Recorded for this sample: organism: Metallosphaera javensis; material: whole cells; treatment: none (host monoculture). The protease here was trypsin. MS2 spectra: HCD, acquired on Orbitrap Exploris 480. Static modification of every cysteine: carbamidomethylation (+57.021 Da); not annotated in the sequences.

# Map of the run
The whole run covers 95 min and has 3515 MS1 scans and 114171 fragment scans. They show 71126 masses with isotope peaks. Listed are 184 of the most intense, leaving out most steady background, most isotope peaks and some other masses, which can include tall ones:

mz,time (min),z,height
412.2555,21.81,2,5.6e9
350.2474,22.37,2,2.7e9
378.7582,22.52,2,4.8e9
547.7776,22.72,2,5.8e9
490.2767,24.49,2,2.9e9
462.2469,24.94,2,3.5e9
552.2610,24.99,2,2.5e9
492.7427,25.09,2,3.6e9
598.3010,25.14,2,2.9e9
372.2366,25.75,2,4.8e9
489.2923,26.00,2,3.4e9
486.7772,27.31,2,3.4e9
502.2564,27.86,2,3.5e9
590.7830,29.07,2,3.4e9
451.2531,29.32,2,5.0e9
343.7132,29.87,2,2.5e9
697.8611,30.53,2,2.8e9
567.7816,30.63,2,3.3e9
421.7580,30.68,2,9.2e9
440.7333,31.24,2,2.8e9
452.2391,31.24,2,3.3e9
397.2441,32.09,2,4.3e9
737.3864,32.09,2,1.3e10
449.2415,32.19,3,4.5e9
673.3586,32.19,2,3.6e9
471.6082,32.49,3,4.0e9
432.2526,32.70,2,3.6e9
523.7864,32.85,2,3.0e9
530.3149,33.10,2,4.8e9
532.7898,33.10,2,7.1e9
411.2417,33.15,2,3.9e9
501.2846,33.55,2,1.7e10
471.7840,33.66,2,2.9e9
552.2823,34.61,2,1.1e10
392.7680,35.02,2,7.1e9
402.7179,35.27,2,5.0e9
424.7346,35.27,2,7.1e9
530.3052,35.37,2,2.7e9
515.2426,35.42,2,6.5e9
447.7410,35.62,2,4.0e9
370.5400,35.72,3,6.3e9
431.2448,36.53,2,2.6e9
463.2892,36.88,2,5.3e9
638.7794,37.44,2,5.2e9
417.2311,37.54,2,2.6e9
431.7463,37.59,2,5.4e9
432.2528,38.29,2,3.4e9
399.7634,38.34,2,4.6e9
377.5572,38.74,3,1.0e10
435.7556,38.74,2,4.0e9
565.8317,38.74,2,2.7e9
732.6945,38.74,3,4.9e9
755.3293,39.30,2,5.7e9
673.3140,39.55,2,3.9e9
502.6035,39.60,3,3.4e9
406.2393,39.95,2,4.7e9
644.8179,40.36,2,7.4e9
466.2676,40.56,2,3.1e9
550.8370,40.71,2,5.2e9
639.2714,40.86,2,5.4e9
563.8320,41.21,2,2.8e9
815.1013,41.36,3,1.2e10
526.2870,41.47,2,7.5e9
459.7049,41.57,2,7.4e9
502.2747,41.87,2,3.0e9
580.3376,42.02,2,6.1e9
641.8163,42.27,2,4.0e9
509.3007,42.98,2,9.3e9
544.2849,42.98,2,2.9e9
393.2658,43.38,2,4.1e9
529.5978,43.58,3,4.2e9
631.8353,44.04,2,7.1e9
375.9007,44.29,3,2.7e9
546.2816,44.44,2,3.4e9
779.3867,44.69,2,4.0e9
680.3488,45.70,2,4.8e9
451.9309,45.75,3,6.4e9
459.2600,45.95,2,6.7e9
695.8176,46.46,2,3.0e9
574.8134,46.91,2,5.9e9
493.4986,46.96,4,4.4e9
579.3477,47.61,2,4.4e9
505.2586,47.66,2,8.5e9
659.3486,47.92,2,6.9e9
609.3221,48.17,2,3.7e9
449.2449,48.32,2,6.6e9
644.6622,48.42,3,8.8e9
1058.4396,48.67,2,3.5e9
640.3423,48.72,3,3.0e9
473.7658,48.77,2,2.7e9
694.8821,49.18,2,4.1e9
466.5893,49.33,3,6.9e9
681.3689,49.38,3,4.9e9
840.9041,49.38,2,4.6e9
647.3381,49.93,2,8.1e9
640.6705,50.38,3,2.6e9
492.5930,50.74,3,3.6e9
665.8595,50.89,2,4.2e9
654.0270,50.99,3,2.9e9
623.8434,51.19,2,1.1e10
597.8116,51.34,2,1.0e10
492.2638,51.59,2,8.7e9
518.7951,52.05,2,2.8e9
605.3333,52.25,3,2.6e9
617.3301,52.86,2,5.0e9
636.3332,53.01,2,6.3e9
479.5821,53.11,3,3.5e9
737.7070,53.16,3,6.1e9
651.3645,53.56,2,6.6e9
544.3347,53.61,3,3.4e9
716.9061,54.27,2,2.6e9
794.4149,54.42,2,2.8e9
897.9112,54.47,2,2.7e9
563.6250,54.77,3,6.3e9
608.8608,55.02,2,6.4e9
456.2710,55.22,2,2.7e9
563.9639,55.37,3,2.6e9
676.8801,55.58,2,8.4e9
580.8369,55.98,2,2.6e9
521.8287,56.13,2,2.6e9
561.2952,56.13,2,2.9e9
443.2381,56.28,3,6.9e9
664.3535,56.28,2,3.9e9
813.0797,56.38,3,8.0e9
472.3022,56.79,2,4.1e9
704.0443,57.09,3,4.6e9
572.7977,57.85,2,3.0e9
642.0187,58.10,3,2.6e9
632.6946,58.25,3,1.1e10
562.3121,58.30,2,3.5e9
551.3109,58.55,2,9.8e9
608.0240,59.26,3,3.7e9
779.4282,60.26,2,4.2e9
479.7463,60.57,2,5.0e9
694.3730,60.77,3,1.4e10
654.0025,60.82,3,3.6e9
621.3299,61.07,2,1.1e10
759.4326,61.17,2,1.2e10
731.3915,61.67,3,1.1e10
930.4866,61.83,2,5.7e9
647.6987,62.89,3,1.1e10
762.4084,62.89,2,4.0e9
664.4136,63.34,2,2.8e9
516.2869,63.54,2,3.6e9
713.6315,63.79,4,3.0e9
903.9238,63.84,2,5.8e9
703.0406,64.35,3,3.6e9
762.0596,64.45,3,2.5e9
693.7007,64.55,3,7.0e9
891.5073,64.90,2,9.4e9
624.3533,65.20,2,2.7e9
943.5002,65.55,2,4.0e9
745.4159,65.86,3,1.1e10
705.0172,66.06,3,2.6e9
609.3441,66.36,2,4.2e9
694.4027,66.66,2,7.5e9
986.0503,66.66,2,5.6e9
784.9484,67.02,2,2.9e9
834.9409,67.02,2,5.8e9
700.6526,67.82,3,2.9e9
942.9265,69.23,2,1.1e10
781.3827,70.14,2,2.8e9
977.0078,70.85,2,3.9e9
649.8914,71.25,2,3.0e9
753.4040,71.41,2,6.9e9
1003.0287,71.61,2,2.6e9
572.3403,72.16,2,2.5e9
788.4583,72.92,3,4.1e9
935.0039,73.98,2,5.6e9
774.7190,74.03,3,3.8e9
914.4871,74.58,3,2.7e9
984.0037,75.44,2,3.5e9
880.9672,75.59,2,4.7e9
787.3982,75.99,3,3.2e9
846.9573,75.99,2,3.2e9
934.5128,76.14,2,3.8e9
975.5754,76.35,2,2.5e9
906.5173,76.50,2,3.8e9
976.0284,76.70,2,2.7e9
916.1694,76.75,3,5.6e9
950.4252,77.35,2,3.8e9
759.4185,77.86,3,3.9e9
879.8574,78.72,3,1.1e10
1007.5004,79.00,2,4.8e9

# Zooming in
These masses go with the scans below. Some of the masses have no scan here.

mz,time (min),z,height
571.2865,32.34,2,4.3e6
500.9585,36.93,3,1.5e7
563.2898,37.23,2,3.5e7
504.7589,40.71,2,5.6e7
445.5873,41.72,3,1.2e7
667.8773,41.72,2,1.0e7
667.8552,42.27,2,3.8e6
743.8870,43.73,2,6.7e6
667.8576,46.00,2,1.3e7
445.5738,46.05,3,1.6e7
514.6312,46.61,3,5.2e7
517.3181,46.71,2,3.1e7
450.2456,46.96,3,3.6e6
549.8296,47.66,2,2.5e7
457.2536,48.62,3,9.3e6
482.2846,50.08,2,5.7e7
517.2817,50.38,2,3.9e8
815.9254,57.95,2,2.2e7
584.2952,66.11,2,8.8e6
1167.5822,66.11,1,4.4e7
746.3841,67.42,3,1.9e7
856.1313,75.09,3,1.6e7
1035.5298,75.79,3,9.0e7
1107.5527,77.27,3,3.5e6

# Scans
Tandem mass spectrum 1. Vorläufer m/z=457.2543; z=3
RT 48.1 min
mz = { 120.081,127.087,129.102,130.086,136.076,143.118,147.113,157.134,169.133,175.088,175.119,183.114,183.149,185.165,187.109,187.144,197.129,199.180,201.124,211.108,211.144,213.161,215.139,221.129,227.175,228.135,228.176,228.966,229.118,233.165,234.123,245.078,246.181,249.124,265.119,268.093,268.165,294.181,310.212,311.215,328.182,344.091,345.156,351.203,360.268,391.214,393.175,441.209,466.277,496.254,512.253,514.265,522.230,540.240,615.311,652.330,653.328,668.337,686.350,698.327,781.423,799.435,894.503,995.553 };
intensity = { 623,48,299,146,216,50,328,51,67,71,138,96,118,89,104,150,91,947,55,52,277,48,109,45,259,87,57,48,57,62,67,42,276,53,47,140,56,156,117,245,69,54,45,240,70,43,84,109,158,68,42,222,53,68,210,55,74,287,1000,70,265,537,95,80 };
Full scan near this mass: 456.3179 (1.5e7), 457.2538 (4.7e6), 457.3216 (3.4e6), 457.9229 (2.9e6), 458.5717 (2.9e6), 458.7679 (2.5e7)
Marked peaks:
y1 +R 175.12
y3 +YK 466.28
y5 +SD 668.34
y6 +L 781.42
y6++ 391.21
y7 +I 894.50
y8 +T 995.55
b2 +LN 228.14
b2-NH3 211.11
immonium F 120.08
immonium Y 136.08
Proposed peptide: LNFTILSDYKR
Match probability: 99%
Other possibilities: nothing close

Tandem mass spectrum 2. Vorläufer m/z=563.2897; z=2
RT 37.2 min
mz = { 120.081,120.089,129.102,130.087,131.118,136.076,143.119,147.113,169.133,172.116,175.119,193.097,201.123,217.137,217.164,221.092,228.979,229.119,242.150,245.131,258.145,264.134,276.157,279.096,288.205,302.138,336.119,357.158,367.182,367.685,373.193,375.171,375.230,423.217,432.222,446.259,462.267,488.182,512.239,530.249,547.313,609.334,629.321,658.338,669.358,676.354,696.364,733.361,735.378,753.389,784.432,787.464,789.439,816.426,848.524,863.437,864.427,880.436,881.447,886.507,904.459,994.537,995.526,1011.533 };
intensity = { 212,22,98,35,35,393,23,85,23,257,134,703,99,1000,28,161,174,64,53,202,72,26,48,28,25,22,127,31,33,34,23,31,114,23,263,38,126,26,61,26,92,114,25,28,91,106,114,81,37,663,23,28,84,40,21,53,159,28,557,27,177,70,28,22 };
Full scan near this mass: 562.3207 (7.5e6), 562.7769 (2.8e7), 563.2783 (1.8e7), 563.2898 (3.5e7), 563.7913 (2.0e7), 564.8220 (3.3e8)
Marked peaks:
y1 +R 175.12
y2 +I 288.21
y3 +S 375.23
y4 +S 462.27
y5 +F 609.33
y6 +S 696.36
y7 +G 753.39
y8 +Q 881.45
y9 +L 994.54
b2 +ML 245.13
b3 +Q 373.19
y7-H2O 735.38
y8-H2O 863.44
y8-NH3 864.43
y8-H2O++ 432.22
a2 217.14
int. SI 201.12
int. LQ 242.15
immonium F 120.08
Proposed peptide: MLQGSFSSIR
Match probability: 99%
Other possibilities: nothing close

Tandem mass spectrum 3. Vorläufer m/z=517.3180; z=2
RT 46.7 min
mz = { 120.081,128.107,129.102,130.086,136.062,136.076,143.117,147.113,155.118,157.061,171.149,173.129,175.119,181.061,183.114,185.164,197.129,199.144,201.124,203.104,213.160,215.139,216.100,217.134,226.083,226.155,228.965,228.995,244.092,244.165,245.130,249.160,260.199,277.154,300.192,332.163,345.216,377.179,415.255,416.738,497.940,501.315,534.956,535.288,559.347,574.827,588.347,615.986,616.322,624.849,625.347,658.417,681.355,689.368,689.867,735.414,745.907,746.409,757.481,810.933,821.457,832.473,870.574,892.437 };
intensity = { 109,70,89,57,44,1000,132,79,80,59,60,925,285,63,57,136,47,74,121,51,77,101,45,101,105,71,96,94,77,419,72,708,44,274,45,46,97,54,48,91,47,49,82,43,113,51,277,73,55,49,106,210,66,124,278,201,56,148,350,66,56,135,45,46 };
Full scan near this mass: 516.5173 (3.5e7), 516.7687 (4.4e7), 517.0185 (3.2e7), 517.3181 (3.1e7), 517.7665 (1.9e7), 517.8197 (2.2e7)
Marked peaks:
y1 +K 147.11
y2 +P 244.17
y3 +T 345.22
y5 +TL 559.35
y6 +V 658.42
y7 +V 757.48
y8 +L 870.57
b2 +YL 277.15
y1-H2O 129.10
y1-NH3 130.09
y2-H2O 226.16
a2 249.16
int. VVT 300.19
int. VTLT 415.26
immonium Y 136.08
Proposed peptide: YLVVTLTPK
Match probability: 99%
Other possibilities: nothing close

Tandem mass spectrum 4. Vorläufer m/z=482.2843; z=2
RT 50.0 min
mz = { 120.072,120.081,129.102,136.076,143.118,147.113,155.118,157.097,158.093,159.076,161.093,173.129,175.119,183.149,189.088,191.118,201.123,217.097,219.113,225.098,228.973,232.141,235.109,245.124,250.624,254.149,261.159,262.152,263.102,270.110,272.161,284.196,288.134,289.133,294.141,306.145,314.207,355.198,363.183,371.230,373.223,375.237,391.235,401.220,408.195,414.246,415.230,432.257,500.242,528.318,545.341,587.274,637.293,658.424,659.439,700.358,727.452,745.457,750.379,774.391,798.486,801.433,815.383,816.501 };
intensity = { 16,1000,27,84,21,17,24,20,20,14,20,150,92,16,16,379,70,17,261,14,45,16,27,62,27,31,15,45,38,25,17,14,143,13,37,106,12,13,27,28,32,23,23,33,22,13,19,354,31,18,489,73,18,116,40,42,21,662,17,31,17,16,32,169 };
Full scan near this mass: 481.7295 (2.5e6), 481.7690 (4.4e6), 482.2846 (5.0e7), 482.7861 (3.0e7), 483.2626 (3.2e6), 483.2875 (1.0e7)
Marked peaks:
y1 +R 175.12
y2 +S 262.15
y3 +I 375.24
y4 +G 432.26
y5 +L 545.34
y6 +I 658.42
y7 +S 745.46
y8 +A 816.50
b2 +FA 219.11
b3 +S 306.15
y1-NH3 158.09
y2-NH3 245.12
y4-H2O 414.25
y4-NH3 415.23
y5-NH3 528.32
y7-H2O 727.45
y8-H2O 798.49
b3-H2O 288.13
b4-H2O 401.22
a2 191.12
int. AS 159.08
int. SI-CO 173.13
int. SI 201.12
int. ASI-H2O 254.15
int. ASI 272.16
int. ILG 284.20
int. SIL 314.21
int. SILG 371.23
immonium F 120.08
Proposed peptide: FASILGISR
Match probability: 99%
Other possibilities: nothing close

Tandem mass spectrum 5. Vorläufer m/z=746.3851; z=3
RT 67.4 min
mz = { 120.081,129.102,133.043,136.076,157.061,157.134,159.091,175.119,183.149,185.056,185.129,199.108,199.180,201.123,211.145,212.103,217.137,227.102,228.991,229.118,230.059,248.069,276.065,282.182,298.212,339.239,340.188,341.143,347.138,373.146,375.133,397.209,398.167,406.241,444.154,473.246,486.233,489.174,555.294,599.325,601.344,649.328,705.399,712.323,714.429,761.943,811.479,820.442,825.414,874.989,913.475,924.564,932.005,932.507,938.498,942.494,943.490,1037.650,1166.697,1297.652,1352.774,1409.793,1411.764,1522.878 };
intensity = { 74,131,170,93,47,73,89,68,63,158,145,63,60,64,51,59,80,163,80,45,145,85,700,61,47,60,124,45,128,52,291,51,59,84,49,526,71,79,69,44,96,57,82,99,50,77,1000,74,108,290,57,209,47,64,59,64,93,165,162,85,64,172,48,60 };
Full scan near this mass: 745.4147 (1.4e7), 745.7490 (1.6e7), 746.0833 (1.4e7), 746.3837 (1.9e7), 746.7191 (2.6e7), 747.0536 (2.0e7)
Marked peaks:
y1 +R 175.12
y5 473.25
y6 +K 601.34
y7 +I 714.43
y8 +P 811.48
y8++ 406.24
y9 +L 924.56
y10 +L 1037.65
y11 +E 1166.70
y12 +W 1352.77
y13 +G 1409.79
y13++ 705.40
y14 +L 1522.88
y14++ 761.94
y16++ +PE 874.99
y17++ +N 932.01
b2 +CD 276.07
b3 +V 375.13
b4 +N 489.17
a1 133.04
a2 248.07
a3 347.14
int. LP-CO 183.15
int. PE-CO 199.11
int. LP 211.15
int. NP 212.10
int. PE 227.10
int. PIK 339.24
int. PEL 340.19
int. NPE 341.14
int. PELG 397.21
int. ELGW 486.23
immonium W 159.09
y17++ isotope 932.51
Proposed peptide: CDVNPELGWELLPIKPGSGR
Match probability: 99%
Other possibilities: nothing close

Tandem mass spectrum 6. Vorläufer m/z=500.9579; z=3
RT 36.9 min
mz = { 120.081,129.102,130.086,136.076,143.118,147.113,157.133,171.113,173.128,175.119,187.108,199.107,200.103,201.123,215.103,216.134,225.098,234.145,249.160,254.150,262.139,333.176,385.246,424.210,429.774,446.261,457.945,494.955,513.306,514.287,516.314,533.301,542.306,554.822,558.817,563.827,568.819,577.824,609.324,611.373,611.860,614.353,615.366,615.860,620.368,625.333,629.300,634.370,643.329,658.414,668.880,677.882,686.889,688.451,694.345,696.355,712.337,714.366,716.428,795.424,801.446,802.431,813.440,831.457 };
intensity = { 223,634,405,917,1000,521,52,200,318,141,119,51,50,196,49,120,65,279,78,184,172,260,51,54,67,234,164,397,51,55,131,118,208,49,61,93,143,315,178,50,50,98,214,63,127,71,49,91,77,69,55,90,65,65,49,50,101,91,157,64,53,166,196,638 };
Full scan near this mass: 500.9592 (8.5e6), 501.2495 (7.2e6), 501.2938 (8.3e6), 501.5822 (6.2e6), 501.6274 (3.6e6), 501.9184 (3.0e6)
Marked peaks:
y1 +K 147.11
y2 +S 234.15
y8++ 429.77
y10++ +EE 558.82
y12+++ +K(me)I 457.95
b3 +EK(me)I 385.25
b4 +E 514.29
b5 +E 643.33
b6 +A 714.37
b7 +V 813.44
b9++ +K(me)Q 542.31
b10++ +A 577.82
b11++ +L 634.37
b12++ +S 677.88
y1-H2O 129.10
y1-NH3 130.09
y2-H2O 216.13
y4-NH3++ 201.12
b2-H2O 254.15
b6-H2O 696.36
b7-H2O 795.42
b9-H2O++ 533.30
b10-H2O++ 568.82
b12-H2O++ 668.88
prec-H2O+++ 494.96
Proposed peptide: EK(me)IEEAVK(me)QALSK
Match probability: 65%
Other possibilities: E(me)KIEEAVK(me)QALSK, 20%

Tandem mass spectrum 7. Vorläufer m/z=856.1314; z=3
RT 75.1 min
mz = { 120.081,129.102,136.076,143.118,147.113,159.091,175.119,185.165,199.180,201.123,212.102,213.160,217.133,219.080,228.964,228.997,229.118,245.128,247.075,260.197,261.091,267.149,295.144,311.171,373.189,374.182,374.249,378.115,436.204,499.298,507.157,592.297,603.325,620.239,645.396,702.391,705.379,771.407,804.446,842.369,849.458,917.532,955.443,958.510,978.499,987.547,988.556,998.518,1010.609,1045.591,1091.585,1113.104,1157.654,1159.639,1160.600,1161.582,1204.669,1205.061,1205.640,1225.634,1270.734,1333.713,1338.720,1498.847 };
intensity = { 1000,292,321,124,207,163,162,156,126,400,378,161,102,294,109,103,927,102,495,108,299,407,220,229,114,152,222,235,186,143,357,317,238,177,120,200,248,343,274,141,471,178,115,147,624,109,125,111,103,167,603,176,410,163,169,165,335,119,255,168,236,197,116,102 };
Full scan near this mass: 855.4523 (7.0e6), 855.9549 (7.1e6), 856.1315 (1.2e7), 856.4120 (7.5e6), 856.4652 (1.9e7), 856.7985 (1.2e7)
Marked peaks:
y1 +K 147.11
y2 +L 260.20
y5 +KQE 645.40
y8 +DQV 987.55
y10 +GL 1157.65
y11 +I 1270.73
y13 +DI 1498.85
y19++ 1113.10
b2 +VE 229.12
y1-H2O 129.10
y21-NH3++ 1225.63
a2 201.12
immonium W 159.09
y8 isotope 988.56
Proposed peptide: VEIPNVTWEDIIGLDQVKQELK
Match probability: 90%
Other possibilities: nothing close
Likely co-fragmented peptide: FFEENGAIVIGVSDSK/2 at m/z 856.43, with b2 295.14, y4 436.20, y6 592.30, y7 705.38, y8 804.45, y9 917.53, y11 1045.59, y12 1159.64

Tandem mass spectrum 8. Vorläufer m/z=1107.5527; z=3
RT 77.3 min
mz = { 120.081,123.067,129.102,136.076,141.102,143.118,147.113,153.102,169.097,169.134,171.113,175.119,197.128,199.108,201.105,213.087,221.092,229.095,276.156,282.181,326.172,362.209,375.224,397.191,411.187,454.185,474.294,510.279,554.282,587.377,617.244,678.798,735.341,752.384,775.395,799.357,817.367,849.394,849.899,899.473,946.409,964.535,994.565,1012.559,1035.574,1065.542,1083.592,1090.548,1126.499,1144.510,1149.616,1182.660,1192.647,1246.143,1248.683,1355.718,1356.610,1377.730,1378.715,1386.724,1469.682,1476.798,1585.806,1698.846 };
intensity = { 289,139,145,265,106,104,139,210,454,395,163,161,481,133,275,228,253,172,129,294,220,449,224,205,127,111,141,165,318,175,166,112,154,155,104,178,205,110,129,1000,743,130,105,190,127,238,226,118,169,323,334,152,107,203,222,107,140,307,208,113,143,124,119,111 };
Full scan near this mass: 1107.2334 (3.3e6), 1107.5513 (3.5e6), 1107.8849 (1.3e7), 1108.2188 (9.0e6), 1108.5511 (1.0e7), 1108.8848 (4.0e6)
Marked peaks:
y1 +K 147.11
y2 +E 276.16
y3 +V 375.22
y4 +V 474.29
y5 +L 587.38
y8 +DYV 964.54
y9 +A 1035.57
y10 +N 1149.62
y11 +V 1248.68
y12 +E 1377.73
y13 +V 1476.80
b5 454.19
b8 +YSI 817.37
b9 +E 946.41
b11 +PT 1144.51
b13++ +PD 678.80
b14 +L 1469.68
b14++ 735.34
b16++ +ID 849.39
y1-H2O 129.10
b8-H2O 799.36
b11-H2O 1126.50
int. PDL 326.17
int. PTPD 411.19
int. PDLID 554.28
immonium F 120.08
immonium Y 136.08
b16++ isotope 849.90
Proposed peptide: MGHGAYSIEPTPDLIDFVEVNADYVLVVEK
Match probability: 99%
Other possibilities: nothing close

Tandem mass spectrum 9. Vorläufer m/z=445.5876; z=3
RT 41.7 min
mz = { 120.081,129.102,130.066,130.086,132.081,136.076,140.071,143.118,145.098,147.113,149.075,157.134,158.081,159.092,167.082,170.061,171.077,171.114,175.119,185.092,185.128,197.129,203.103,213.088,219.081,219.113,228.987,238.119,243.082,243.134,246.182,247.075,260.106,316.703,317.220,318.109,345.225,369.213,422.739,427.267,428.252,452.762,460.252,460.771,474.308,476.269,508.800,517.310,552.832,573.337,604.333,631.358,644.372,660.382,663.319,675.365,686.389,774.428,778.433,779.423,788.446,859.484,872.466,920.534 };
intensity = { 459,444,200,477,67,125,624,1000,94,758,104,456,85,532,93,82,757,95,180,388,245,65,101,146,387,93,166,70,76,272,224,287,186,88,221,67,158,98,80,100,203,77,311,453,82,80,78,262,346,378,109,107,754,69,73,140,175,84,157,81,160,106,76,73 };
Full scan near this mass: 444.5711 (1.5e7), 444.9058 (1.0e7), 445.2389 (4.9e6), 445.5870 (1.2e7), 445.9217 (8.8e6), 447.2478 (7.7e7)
Marked peaks:
y1 +K 147.11
y2 +V 246.18
y3 +A 317.22
y5 +WQ 631.36
y6 +F 778.43
y7 +K(me) 920.53
y7++ 460.77
y8++ +I 517.31
y9++ +A 552.83
y1-H2O 129.10
y1-NH3 130.09
y4-H2O 427.27
y4-NH3 428.25
y8-NH3++ 508.80
b2-H2O 213.09
b6-H2O 686.39
b7-H2O 872.47
a2 203.10
int. AIK(me)F 474.31
int. K(me)FW 476.27
immonium F 120.08
immonium W 159.09
Proposed peptide: ETAIK(me)FWQAVK
Match probability: 90%
Other possibilities: nothing close

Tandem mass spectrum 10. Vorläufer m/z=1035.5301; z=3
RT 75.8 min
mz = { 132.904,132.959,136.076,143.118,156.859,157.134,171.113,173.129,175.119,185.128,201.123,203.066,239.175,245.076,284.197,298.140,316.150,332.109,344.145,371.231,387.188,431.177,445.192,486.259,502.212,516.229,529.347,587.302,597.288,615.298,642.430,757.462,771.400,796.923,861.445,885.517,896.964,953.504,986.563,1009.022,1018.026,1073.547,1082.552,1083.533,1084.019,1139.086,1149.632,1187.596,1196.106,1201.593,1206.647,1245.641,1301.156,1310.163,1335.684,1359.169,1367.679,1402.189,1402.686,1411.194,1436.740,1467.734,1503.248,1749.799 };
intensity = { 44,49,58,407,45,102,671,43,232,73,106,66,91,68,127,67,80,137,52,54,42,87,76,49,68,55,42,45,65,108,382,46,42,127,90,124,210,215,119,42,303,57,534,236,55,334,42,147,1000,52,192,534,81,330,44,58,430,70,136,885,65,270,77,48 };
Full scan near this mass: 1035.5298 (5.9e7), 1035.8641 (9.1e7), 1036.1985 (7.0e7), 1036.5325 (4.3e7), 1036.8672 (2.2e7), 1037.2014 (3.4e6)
Marked peaks:
y1 +R 175.12
y5 529.35
y6 +L 642.43
y7 +D 757.46
y9 +GA 885.52
y10 +T 986.56
y11 +Y 1149.63
y12 +G 1206.65
y13 +E 1335.68
y14 +T 1436.74
y15++ +R 796.92
y16++ +E 861.45
y17++ +A 896.96
y18++ +L 953.50
y19++ +E 1018.03
y20++ +E 1082.55
y21++ +L 1139.09
y22++ +N 1196.11
y23++ +V 1245.64
y24++ +E 1310.16
y25++ +D 1367.68
y26++ +S 1411.19
y27++ +L 1467.73
y28++ +A 1503.25
b2 +VA 171.11
b3 +L 284.20
b4 +S 371.23
b5 +D 486.26
b6 +E 615.30
y19-H2O++ 1009.02
y20-H2O++ 1073.55
y22-NH3++ 1187.60
y24-H2O++ 1301.16
y25-NH3++ 1359.17
y26-H2O++ 1402.19
y26-NH3++ 1402.69
b6-H2O 597.29
a2 143.12
a6 587.30
int. AL-CO 157.13
int. LS-CO 173.13
int. AL 185.13
int. LS 201.12
int. SD 203.07
int. DE 245.08
int. LSD-H2O 298.14
int. LSD 316.15
int. SDE 332.11
int. DEV 344.15
int. ALSD 387.19
int. SDEV 431.18
int. LSDE 445.19
immonium Y 136.08
Proposed peptide: VALSDEVNLEELAERTEGYTGADLAALVR
Match probability: 99%
Other possibilities: nothing close

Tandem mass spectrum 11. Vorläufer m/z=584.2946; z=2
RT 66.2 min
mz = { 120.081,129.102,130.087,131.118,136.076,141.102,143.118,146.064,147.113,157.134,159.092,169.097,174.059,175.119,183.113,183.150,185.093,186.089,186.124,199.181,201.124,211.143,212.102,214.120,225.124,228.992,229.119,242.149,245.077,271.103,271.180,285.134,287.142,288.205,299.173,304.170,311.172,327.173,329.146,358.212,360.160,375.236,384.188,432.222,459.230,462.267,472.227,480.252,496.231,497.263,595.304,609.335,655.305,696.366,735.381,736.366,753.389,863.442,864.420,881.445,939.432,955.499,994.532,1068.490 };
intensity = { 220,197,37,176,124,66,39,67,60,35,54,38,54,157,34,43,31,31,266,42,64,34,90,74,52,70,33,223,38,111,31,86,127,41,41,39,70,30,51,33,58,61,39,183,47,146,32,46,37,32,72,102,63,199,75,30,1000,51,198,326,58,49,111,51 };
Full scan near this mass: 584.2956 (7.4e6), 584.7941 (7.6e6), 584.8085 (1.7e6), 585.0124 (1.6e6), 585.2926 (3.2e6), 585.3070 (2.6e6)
Compared with scan 2, the neutral mass is about 42.01 Da heavier. The peaks in common include scan 2's y2, y3, y4, y5, y6, y7, y8 and y9. Shifted by that mass: that scan's b2 to 287.14.
Marked peaks:
y1 +R 175.12
y2 +I 288.21
y3 +S 375.24
y4 +S 462.27
y5 +F 609.34
y6 +S 696.37
y7 +G 753.39
y8 +Q 881.45
y9 +L 994.53
b1 +(ac)-M 174.06
b2 +L 287.14
b4 +QG 472.23
y2-NH3 271.18
y3-NH3 358.21
y7-H2O 735.38
y7-NH3 736.37
y8-H2O 863.44
y8-NH3 864.42
y8-H2O++ 432.22
a1 146.06
int. SI-H2O 183.11
int. QG 186.09
int. SI 201.12
int. LQ 242.15
int. LQG 299.17
immonium F 120.08
Proposed peptide: (ac)-MLQGSFSSIR
Match probability: 99%
Other possibilities: nothing close

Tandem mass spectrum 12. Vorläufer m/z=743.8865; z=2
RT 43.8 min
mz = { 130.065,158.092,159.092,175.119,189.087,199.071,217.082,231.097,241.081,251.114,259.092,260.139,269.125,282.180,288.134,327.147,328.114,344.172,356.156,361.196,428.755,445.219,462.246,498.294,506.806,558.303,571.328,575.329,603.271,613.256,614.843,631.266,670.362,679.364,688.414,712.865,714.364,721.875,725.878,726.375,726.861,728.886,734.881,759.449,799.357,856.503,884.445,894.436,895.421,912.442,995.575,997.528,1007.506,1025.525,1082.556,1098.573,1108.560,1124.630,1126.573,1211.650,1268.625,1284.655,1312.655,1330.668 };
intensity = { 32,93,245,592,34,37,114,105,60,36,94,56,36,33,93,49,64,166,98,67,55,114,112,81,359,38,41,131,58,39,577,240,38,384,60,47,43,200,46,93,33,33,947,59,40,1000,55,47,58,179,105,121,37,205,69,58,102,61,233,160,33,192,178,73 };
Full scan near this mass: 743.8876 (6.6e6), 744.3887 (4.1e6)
Marked peaks:
y1 +R 175.12
y2 +W 361.20
y3 +T 462.25
y4 +I 575.33
y5 +I 688.41
y6 +A 759.45
y7 +P 856.50
y7++ 428.76
y8++ +R 506.81
y9++ +E 571.33
y10++ +S 614.84
y11++ +E 679.36
b2 +EE 259.09
b5 +SER 631.27
b7 +PA 799.36
b8 +I 912.44
b9 +I 1025.53
b10 +T 1126.57
b11 +W 1312.66
y1-NH3 158.09
y2-NH3 344.17
y3-NH3 445.22
y4-NH3 558.30
y8-NH3 995.58
y8-NH3++ 498.29
y9-NH3 1124.63
y10-NH3 1211.65
y11-H2O++ 670.36
b2-H2O 241.08
b3-H2O 328.11
b5-H2O 613.26
b8-H2O 894.44
b8-NH3 895.42
b9-H2O 1007.51
b10-H2O 1108.56
a2 231.10
a5 603.27
a8 884.45
a9 997.53
a10 1098.57
a11 1284.66
prec-H2O++ 734.88
int. ES-CO 189.09
int. ES-H2O 199.07
int. ES 217.08
int. TW-CO 260.14
int. PAI 282.18
int. TW 288.13
immonium W 159.09
Proposed peptide: EESERPAIITWR
Match probability: 99%
Other possibilities: nothing close

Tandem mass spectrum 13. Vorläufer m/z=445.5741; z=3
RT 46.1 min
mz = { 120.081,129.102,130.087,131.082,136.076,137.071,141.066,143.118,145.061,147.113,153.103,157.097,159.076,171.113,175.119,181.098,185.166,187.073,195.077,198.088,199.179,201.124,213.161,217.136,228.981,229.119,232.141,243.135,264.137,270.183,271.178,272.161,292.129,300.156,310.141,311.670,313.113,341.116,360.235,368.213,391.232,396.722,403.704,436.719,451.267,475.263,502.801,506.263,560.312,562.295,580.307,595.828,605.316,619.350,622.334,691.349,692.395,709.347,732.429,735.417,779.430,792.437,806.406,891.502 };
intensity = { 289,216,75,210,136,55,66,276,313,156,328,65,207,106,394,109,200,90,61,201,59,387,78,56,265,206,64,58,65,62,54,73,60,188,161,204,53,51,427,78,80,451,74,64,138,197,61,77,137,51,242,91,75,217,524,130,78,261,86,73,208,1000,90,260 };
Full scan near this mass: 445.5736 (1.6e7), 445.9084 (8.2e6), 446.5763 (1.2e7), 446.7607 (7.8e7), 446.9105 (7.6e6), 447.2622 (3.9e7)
Marked peaks:
y1 +R 175.12
y2 +G 232.14
y3 +K 360.24
y4 +D 475.26
y5 +F 622.33
y5++ 311.67
y6 +I 735.42
y6++ 368.21
y7 +G 792.44
y7++ 396.72
y8 +V 891.50
y9++ +L 502.80
y10++ +D 560.31
y11++ +A 595.83
b2 +GS 145.06
b3-H2O 198.09
b4-H2O 313.11
int. VG-CO 129.10
int. SA-CO 131.08
int. SA-H2O 141.07
int. GI-CO 143.12
int. VG 157.10
int. SA 159.08
int. GI 171.11
int. LV-CO 185.17
int. AD 187.07
int. DL-CO 201.12
int. LV 213.16
int. DL 229.12
int. LVG 270.18
int. ADL 300.16
immonium F 120.08
Proposed peptide: GSADLVGIFDKGR
Match probability: 99%
Other possibilities: nothing close

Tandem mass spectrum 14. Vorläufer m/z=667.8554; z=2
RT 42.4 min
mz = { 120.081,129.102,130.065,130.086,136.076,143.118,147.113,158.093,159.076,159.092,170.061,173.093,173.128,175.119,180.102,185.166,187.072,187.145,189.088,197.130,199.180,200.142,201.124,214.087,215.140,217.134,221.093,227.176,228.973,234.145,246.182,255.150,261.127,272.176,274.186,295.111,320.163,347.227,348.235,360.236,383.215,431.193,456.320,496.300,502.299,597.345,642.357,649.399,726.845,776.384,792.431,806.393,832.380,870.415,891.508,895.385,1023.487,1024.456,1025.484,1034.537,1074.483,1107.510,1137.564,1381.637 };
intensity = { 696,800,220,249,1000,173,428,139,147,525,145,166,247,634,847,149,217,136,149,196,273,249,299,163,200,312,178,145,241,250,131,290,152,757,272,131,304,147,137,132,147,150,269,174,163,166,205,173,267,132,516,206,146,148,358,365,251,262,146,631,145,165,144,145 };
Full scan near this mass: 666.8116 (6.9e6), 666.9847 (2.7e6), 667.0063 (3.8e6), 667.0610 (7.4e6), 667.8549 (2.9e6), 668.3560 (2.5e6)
Same neutral mass as scan 13, in a different charge state, but 4 min earlier. Shared peaks include scan 13's y1, y3, y7 and y8.
Marked peaks:
y1 +R 175.12
y3 +KG 360.24
y7 792.43
y8 +V 891.51
y1-NH3 158.09
immonium F 120.08
Proposed peptide: GSADLVGIFDKGR
Match probability: 70%
Other possibilities: M(ox)LEMRVREVR, 10%

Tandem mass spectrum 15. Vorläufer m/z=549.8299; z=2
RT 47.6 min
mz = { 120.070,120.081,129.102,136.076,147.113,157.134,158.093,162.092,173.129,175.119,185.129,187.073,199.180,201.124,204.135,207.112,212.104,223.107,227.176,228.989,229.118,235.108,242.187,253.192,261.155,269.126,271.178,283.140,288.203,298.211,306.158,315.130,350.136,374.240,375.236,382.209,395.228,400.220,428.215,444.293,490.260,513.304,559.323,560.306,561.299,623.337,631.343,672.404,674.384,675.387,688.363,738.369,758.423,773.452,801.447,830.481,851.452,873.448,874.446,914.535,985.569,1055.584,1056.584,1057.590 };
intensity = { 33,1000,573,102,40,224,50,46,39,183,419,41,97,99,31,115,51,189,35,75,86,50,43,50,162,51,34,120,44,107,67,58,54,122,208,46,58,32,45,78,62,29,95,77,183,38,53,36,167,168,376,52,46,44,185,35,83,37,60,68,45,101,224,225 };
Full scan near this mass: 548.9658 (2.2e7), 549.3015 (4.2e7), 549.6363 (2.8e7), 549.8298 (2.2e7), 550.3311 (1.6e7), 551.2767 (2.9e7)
Marked peaks:
y1 +K 147.11
y2 +G 204.14
y3 +G 261.16
y4 +I 374.24
y6 +GE 560.31
y7 +A 631.34
y8 +G 688.36
y9 +L 801.45
y10 +I 914.54
y11 +A 985.57
b2 +IA 185.13
b3 +I 298.21
y1-H2O 129.10
a2 157.13
int. GAGE 315.13
Proposed peptide: IAILGAGEIGGK
Match probability: 99%
Other possibilities: nothing close

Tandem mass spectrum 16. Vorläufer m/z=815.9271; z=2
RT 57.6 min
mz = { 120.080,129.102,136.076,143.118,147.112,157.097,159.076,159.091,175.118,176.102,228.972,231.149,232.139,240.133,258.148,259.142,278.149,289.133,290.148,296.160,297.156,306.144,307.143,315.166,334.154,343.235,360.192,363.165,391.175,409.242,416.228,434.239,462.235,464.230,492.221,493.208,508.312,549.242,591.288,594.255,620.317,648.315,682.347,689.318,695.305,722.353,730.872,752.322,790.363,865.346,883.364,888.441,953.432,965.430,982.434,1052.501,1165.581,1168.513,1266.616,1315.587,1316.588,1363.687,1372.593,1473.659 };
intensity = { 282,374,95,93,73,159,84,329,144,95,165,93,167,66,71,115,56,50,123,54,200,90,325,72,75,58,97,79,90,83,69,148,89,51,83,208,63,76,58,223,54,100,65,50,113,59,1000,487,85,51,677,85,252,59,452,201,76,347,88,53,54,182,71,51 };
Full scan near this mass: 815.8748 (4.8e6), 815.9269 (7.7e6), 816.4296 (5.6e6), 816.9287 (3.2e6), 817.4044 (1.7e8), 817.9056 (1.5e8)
Marked peaks:
y1 +R 175.12
y2 +D 290.15
y6 689.32
y7 +T 790.36
y8 +Y 953.43
y9 +V 1052.50
y10 +L 1165.58
y11 +T 1266.62
y12 +P 1363.69
y12++ 682.35
y13++ +P 730.87
y13-NH3++ 722.35
a2 143.12
int. PPT-H2O 278.15
int. PPT 296.16
int. LPPT 409.24
int. PPTLV 508.31
immonium Y 136.08
Proposed peptide: GLPPTLVYTGLNDDR
Match probability: 99%
Other possibilities: nothing close

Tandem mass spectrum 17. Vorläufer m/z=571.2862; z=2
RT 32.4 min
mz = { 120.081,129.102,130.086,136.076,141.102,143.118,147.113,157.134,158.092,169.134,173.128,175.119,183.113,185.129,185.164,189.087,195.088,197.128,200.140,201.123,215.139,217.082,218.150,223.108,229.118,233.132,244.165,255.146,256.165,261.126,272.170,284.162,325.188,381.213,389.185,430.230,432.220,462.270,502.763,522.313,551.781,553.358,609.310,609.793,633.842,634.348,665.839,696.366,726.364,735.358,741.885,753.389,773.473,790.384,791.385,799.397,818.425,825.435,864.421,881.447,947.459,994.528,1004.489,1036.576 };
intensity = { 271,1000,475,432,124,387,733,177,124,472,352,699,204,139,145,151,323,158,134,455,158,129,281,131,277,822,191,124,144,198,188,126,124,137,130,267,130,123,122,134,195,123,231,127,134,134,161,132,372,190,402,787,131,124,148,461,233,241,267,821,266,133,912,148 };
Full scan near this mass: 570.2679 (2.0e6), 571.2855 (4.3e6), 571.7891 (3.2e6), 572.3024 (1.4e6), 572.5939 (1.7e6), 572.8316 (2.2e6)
Against scan 2, this peptide measures about 15.99 Da heavier. Shared peaks include scan 2's y1, y4, y6, y7, y8 and y9. Shifted by that mass: that scan's b2 to 261.13, b3 to 389.19.
Marked peaks:
y1 +R 175.12
y4 +SSI 462.27
y6 +SF 696.37
y7 +G 753.39
y8 +Q 881.45
y9 +L 994.53
b2 +M(ox)L 261.13
b3 +Q 389.19
y1-NH3 158.09
y8-NH3 864.42
y8-H2O++ 432.22
b2-CH4SO 197.13
b3-CH4SO 325.19
a2 233.13
immonium F 120.08
Proposed peptide: M(ox)LQGSFSSIR
Match probability: 99%
Other possibilities: nothing close

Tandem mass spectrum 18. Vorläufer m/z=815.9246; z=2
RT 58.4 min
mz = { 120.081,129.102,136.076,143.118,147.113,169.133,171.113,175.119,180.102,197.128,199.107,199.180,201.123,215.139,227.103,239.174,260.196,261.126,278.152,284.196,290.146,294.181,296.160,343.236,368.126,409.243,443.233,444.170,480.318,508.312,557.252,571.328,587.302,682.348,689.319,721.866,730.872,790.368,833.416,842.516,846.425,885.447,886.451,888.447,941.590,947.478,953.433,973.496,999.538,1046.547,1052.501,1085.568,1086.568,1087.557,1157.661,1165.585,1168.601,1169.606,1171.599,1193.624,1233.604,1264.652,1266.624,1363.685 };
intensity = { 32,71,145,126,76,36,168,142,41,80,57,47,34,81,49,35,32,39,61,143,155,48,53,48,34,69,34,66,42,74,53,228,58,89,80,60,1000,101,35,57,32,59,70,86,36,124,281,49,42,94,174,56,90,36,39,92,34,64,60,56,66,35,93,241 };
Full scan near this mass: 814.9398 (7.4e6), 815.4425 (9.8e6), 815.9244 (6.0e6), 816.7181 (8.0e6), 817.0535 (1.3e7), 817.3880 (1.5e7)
The same precursor as scan 16. Recurring here: scan 16's y7, y8, y9, y10, y11, y12, y12++ and y13++.
Marked peaks:
y1 +R 175.12
y2 +D 290.15
y6 689.32
y7 +T 790.37
y8 +Y 953.43
y9 +V 1052.50
y10 +L 1165.59
y11 +T 1266.62
y12 +P 1363.69
y12++ 682.35
y13++ +P 730.87
b2 +GL 171.11
y13-H2O++ 721.87
a2 143.12
int. TL-H2O 197.13
int. PT 199.11
int. TL 215.14
int. PPT 296.16
int. LPPT 409.24
int. PPTLV 508.31
immonium Y 136.08
Proposed peptide: GLPPTLVYTGLNDDR
Match probability: 99%
Other possibilities: nothing close
Likely co-fragmented peptide: VALIM(ox)SLANEPPVMK/2 at m/z 814.94, with y1 147.11, y2 278.15, b3 284.20, y5 571.33, y8 885.45, y10 1085.57

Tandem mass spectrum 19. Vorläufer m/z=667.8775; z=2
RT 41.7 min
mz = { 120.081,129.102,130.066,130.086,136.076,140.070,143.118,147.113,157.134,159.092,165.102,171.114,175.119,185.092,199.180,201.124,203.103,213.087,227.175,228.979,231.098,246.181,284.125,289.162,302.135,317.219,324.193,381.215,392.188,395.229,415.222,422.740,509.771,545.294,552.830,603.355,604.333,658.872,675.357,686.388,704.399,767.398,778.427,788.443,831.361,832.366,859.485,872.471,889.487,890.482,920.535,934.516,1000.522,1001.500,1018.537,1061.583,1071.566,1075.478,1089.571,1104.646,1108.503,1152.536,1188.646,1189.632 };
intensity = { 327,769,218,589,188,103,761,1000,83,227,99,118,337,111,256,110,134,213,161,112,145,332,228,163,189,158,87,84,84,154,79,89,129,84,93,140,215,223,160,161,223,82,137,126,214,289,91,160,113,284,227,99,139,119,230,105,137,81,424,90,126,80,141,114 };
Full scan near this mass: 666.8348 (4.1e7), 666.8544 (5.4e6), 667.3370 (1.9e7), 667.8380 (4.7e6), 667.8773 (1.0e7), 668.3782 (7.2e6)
Same neutral mass as scan 9, at another charge and at about the same time. Recurring here: that scan's y1, y2, y3, y6, y7 and y9++.
Marked peaks:
y1 +K 147.11
y2 +V 246.18
y3 +A 317.22
y6 +FWQ 778.43
y7 +K(me) 920.54
y9 +AI 1104.65
y9++ 552.83
y10++ +T 603.36
b2 +ET 231.10
b3 +A 302.14
b4 +I 415.22
b6 +K(me)F 704.40
b7 +W 890.48
b8 +Q 1018.54
b8++ 509.77
b9 +A 1089.57
b9++ 545.29
b10 +V 1188.65
y1-H2O 129.10
y1-NH3 130.09
b2-H2O 213.09
b3-H2O 284.13
b6-H2O 686.39
b7-H2O 872.47
b8-H2O 1000.52
b8-NH3 1001.50
b9-H2O 1071.57
a2 203.10
a9 1061.58
prec-H2O++ 658.87
int. AV-CO 143.12
int. AV 171.11
immonium F 120.08
immonium W 159.09
Proposed peptide: ETAIK(me)FWQAVK
Match probability: 90%
Other possibilities: nothing close

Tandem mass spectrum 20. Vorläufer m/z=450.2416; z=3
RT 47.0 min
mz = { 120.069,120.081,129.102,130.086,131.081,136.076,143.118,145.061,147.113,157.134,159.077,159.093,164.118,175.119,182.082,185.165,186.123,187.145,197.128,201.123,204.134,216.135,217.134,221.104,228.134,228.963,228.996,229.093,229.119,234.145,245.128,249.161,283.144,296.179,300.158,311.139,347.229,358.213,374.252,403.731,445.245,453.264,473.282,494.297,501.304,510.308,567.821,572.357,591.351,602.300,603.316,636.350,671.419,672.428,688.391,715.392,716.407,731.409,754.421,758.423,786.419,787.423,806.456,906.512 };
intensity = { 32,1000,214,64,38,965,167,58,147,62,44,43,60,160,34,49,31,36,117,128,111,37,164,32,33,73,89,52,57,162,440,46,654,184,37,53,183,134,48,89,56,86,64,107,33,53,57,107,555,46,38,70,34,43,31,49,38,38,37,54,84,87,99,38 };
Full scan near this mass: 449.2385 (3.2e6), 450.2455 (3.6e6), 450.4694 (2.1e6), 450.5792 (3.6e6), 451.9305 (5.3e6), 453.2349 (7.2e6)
Marked peaks:
y1 +R 175.12
y3 +K(me)G 374.25
y5 +FD 636.35
y7 +GI 806.46
y7++ 403.73
y8++ +V 453.26
b2 +GS 145.06
int. ADL 300.16
immonium F 120.08
Proposed peptide: GSADLVGIFDK(me)GR
Match probability: 25%
Other possibilities: nothing close

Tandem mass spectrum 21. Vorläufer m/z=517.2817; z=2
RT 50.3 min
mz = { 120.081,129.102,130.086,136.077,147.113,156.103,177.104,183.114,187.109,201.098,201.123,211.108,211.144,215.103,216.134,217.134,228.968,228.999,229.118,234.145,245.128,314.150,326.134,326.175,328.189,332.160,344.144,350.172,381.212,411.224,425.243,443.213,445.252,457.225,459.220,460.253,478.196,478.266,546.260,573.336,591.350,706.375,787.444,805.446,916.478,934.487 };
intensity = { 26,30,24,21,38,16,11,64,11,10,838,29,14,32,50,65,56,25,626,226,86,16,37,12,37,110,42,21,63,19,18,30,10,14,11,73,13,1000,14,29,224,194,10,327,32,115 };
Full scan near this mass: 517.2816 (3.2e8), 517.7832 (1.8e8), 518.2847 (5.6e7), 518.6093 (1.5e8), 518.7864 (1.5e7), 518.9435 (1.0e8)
Marked peaks: none
Proposed peptide: no confident match

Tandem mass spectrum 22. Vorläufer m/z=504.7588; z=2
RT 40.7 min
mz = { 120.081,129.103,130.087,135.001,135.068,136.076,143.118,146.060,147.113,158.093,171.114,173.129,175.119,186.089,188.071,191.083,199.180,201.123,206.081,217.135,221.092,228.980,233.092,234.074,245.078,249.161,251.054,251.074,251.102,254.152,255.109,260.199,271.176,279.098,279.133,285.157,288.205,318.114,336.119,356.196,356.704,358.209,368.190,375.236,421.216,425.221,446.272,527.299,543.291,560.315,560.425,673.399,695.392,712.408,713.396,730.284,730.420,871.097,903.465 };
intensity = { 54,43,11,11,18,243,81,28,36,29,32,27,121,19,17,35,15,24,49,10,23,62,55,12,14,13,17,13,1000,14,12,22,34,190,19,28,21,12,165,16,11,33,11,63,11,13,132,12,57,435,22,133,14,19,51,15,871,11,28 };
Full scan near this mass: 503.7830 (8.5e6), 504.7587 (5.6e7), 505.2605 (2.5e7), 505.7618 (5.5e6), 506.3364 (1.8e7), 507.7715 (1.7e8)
Marked peaks:
y1 +R 175.12
y2 +L 288.21
y3 +S 375.24
y4 +A 446.27
y5 +N 560.32
y6 +L 673.40
y7 +G 730.42
b2 +DY 279.10
b3 +G 336.12
y1-NH3 158.09
y2-NH3 271.18
y3-NH3 358.21
y5-NH3 543.29
y7-H2O 712.41
y7-NH3 713.40
a2 251.10
int. GL-CO 143.12
int. GL 171.11
int. SL-CO 173.13
int. NA 186.09
int. SL 201.12
int. YG 221.09
int. GLN 285.16
immonium Y 136.08
Proposed peptide: DYGLNASLR
Match probability: 99%
Other possibilities: nothing close

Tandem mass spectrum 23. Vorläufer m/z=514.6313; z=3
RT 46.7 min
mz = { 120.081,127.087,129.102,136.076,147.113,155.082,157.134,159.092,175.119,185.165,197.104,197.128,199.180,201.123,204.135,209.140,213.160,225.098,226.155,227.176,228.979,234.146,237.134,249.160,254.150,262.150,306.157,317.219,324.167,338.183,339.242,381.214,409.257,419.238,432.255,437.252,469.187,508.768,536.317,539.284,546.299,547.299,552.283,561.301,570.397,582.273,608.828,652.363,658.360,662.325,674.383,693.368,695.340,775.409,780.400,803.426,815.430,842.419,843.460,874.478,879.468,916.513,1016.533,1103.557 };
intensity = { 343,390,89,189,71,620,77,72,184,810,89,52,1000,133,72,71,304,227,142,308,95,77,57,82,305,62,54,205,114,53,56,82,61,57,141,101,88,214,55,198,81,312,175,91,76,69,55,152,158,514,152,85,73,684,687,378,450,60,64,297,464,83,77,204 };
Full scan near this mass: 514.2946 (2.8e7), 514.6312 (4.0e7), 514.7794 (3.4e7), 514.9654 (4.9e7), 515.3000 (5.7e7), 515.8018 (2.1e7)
Marked peaks:
y1 +R 175.12
y4 +TGV 432.26
y5 +N 546.30
y6 +F 693.37
y7 +S 780.40
y8 +V 879.47
y9 +H 1016.53
y9++ 508.77
y10 +S 1103.56
y10++ 552.28
y11++ +L 608.83
y12++ +V 658.36
b2 +LI 227.18
y6-H2O++ 338.18
a2 199.18
int. SHV-H2O 306.16
int. SHV 324.17
int. VLSH 437.25
immonium F 120.08
Proposed peptide: LIVLSHVSFNTGVR
Match probability: 99%
Other possibilities: nothing close
Likely co-fragmented peptide: VIYLGTFSK/2 at m/z 514.29, with y1 147.11, b2 213.16, y2 234.15, y3 381.21, y5 539.28, y6 652.36, y7 815.43

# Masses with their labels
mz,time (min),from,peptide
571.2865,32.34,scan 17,M(ox)LQGSFSSIR
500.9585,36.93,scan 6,EK(me)IEEAVK(me)QALSK (site uncertain)
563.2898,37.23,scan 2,MLQGSFSSIR
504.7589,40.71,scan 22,DYGLNASLR
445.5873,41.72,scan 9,ETAIK(me)FWQAVK
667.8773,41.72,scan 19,ETAIK(me)FWQAVK
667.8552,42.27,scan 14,GSADLVGIFDKGR (uncertain)
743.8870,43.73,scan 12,EESERPAIITWR
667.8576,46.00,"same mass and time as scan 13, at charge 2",GSADLVGIFDKGR
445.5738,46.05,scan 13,GSADLVGIFDKGR
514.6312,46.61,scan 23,LIVLSHVSFNTGVR
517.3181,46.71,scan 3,YLVVTLTPK
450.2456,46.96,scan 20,GSADLVGIFDK(me)GR (only a guess)
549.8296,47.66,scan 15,IAILGAGEIGGK
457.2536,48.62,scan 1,LNFTILSDYKR
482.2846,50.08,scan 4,FASILGISR
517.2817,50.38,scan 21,unknown
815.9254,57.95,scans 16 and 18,GLPPTLVYTGLNDDR
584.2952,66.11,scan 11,(ac)-MLQGSFSSIR
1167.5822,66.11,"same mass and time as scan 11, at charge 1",(ac)-MLQGSFSSIR
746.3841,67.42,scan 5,CDVNPELGWELLPIKPGSGR
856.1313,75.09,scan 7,VEIPNVTWEDIIGLDQVKQELK
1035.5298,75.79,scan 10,VALSDEVNLEELAERTEGYTGADLAALVR
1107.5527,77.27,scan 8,MGHGAYSIEPTPDLIDFVEVNADYVLVVEK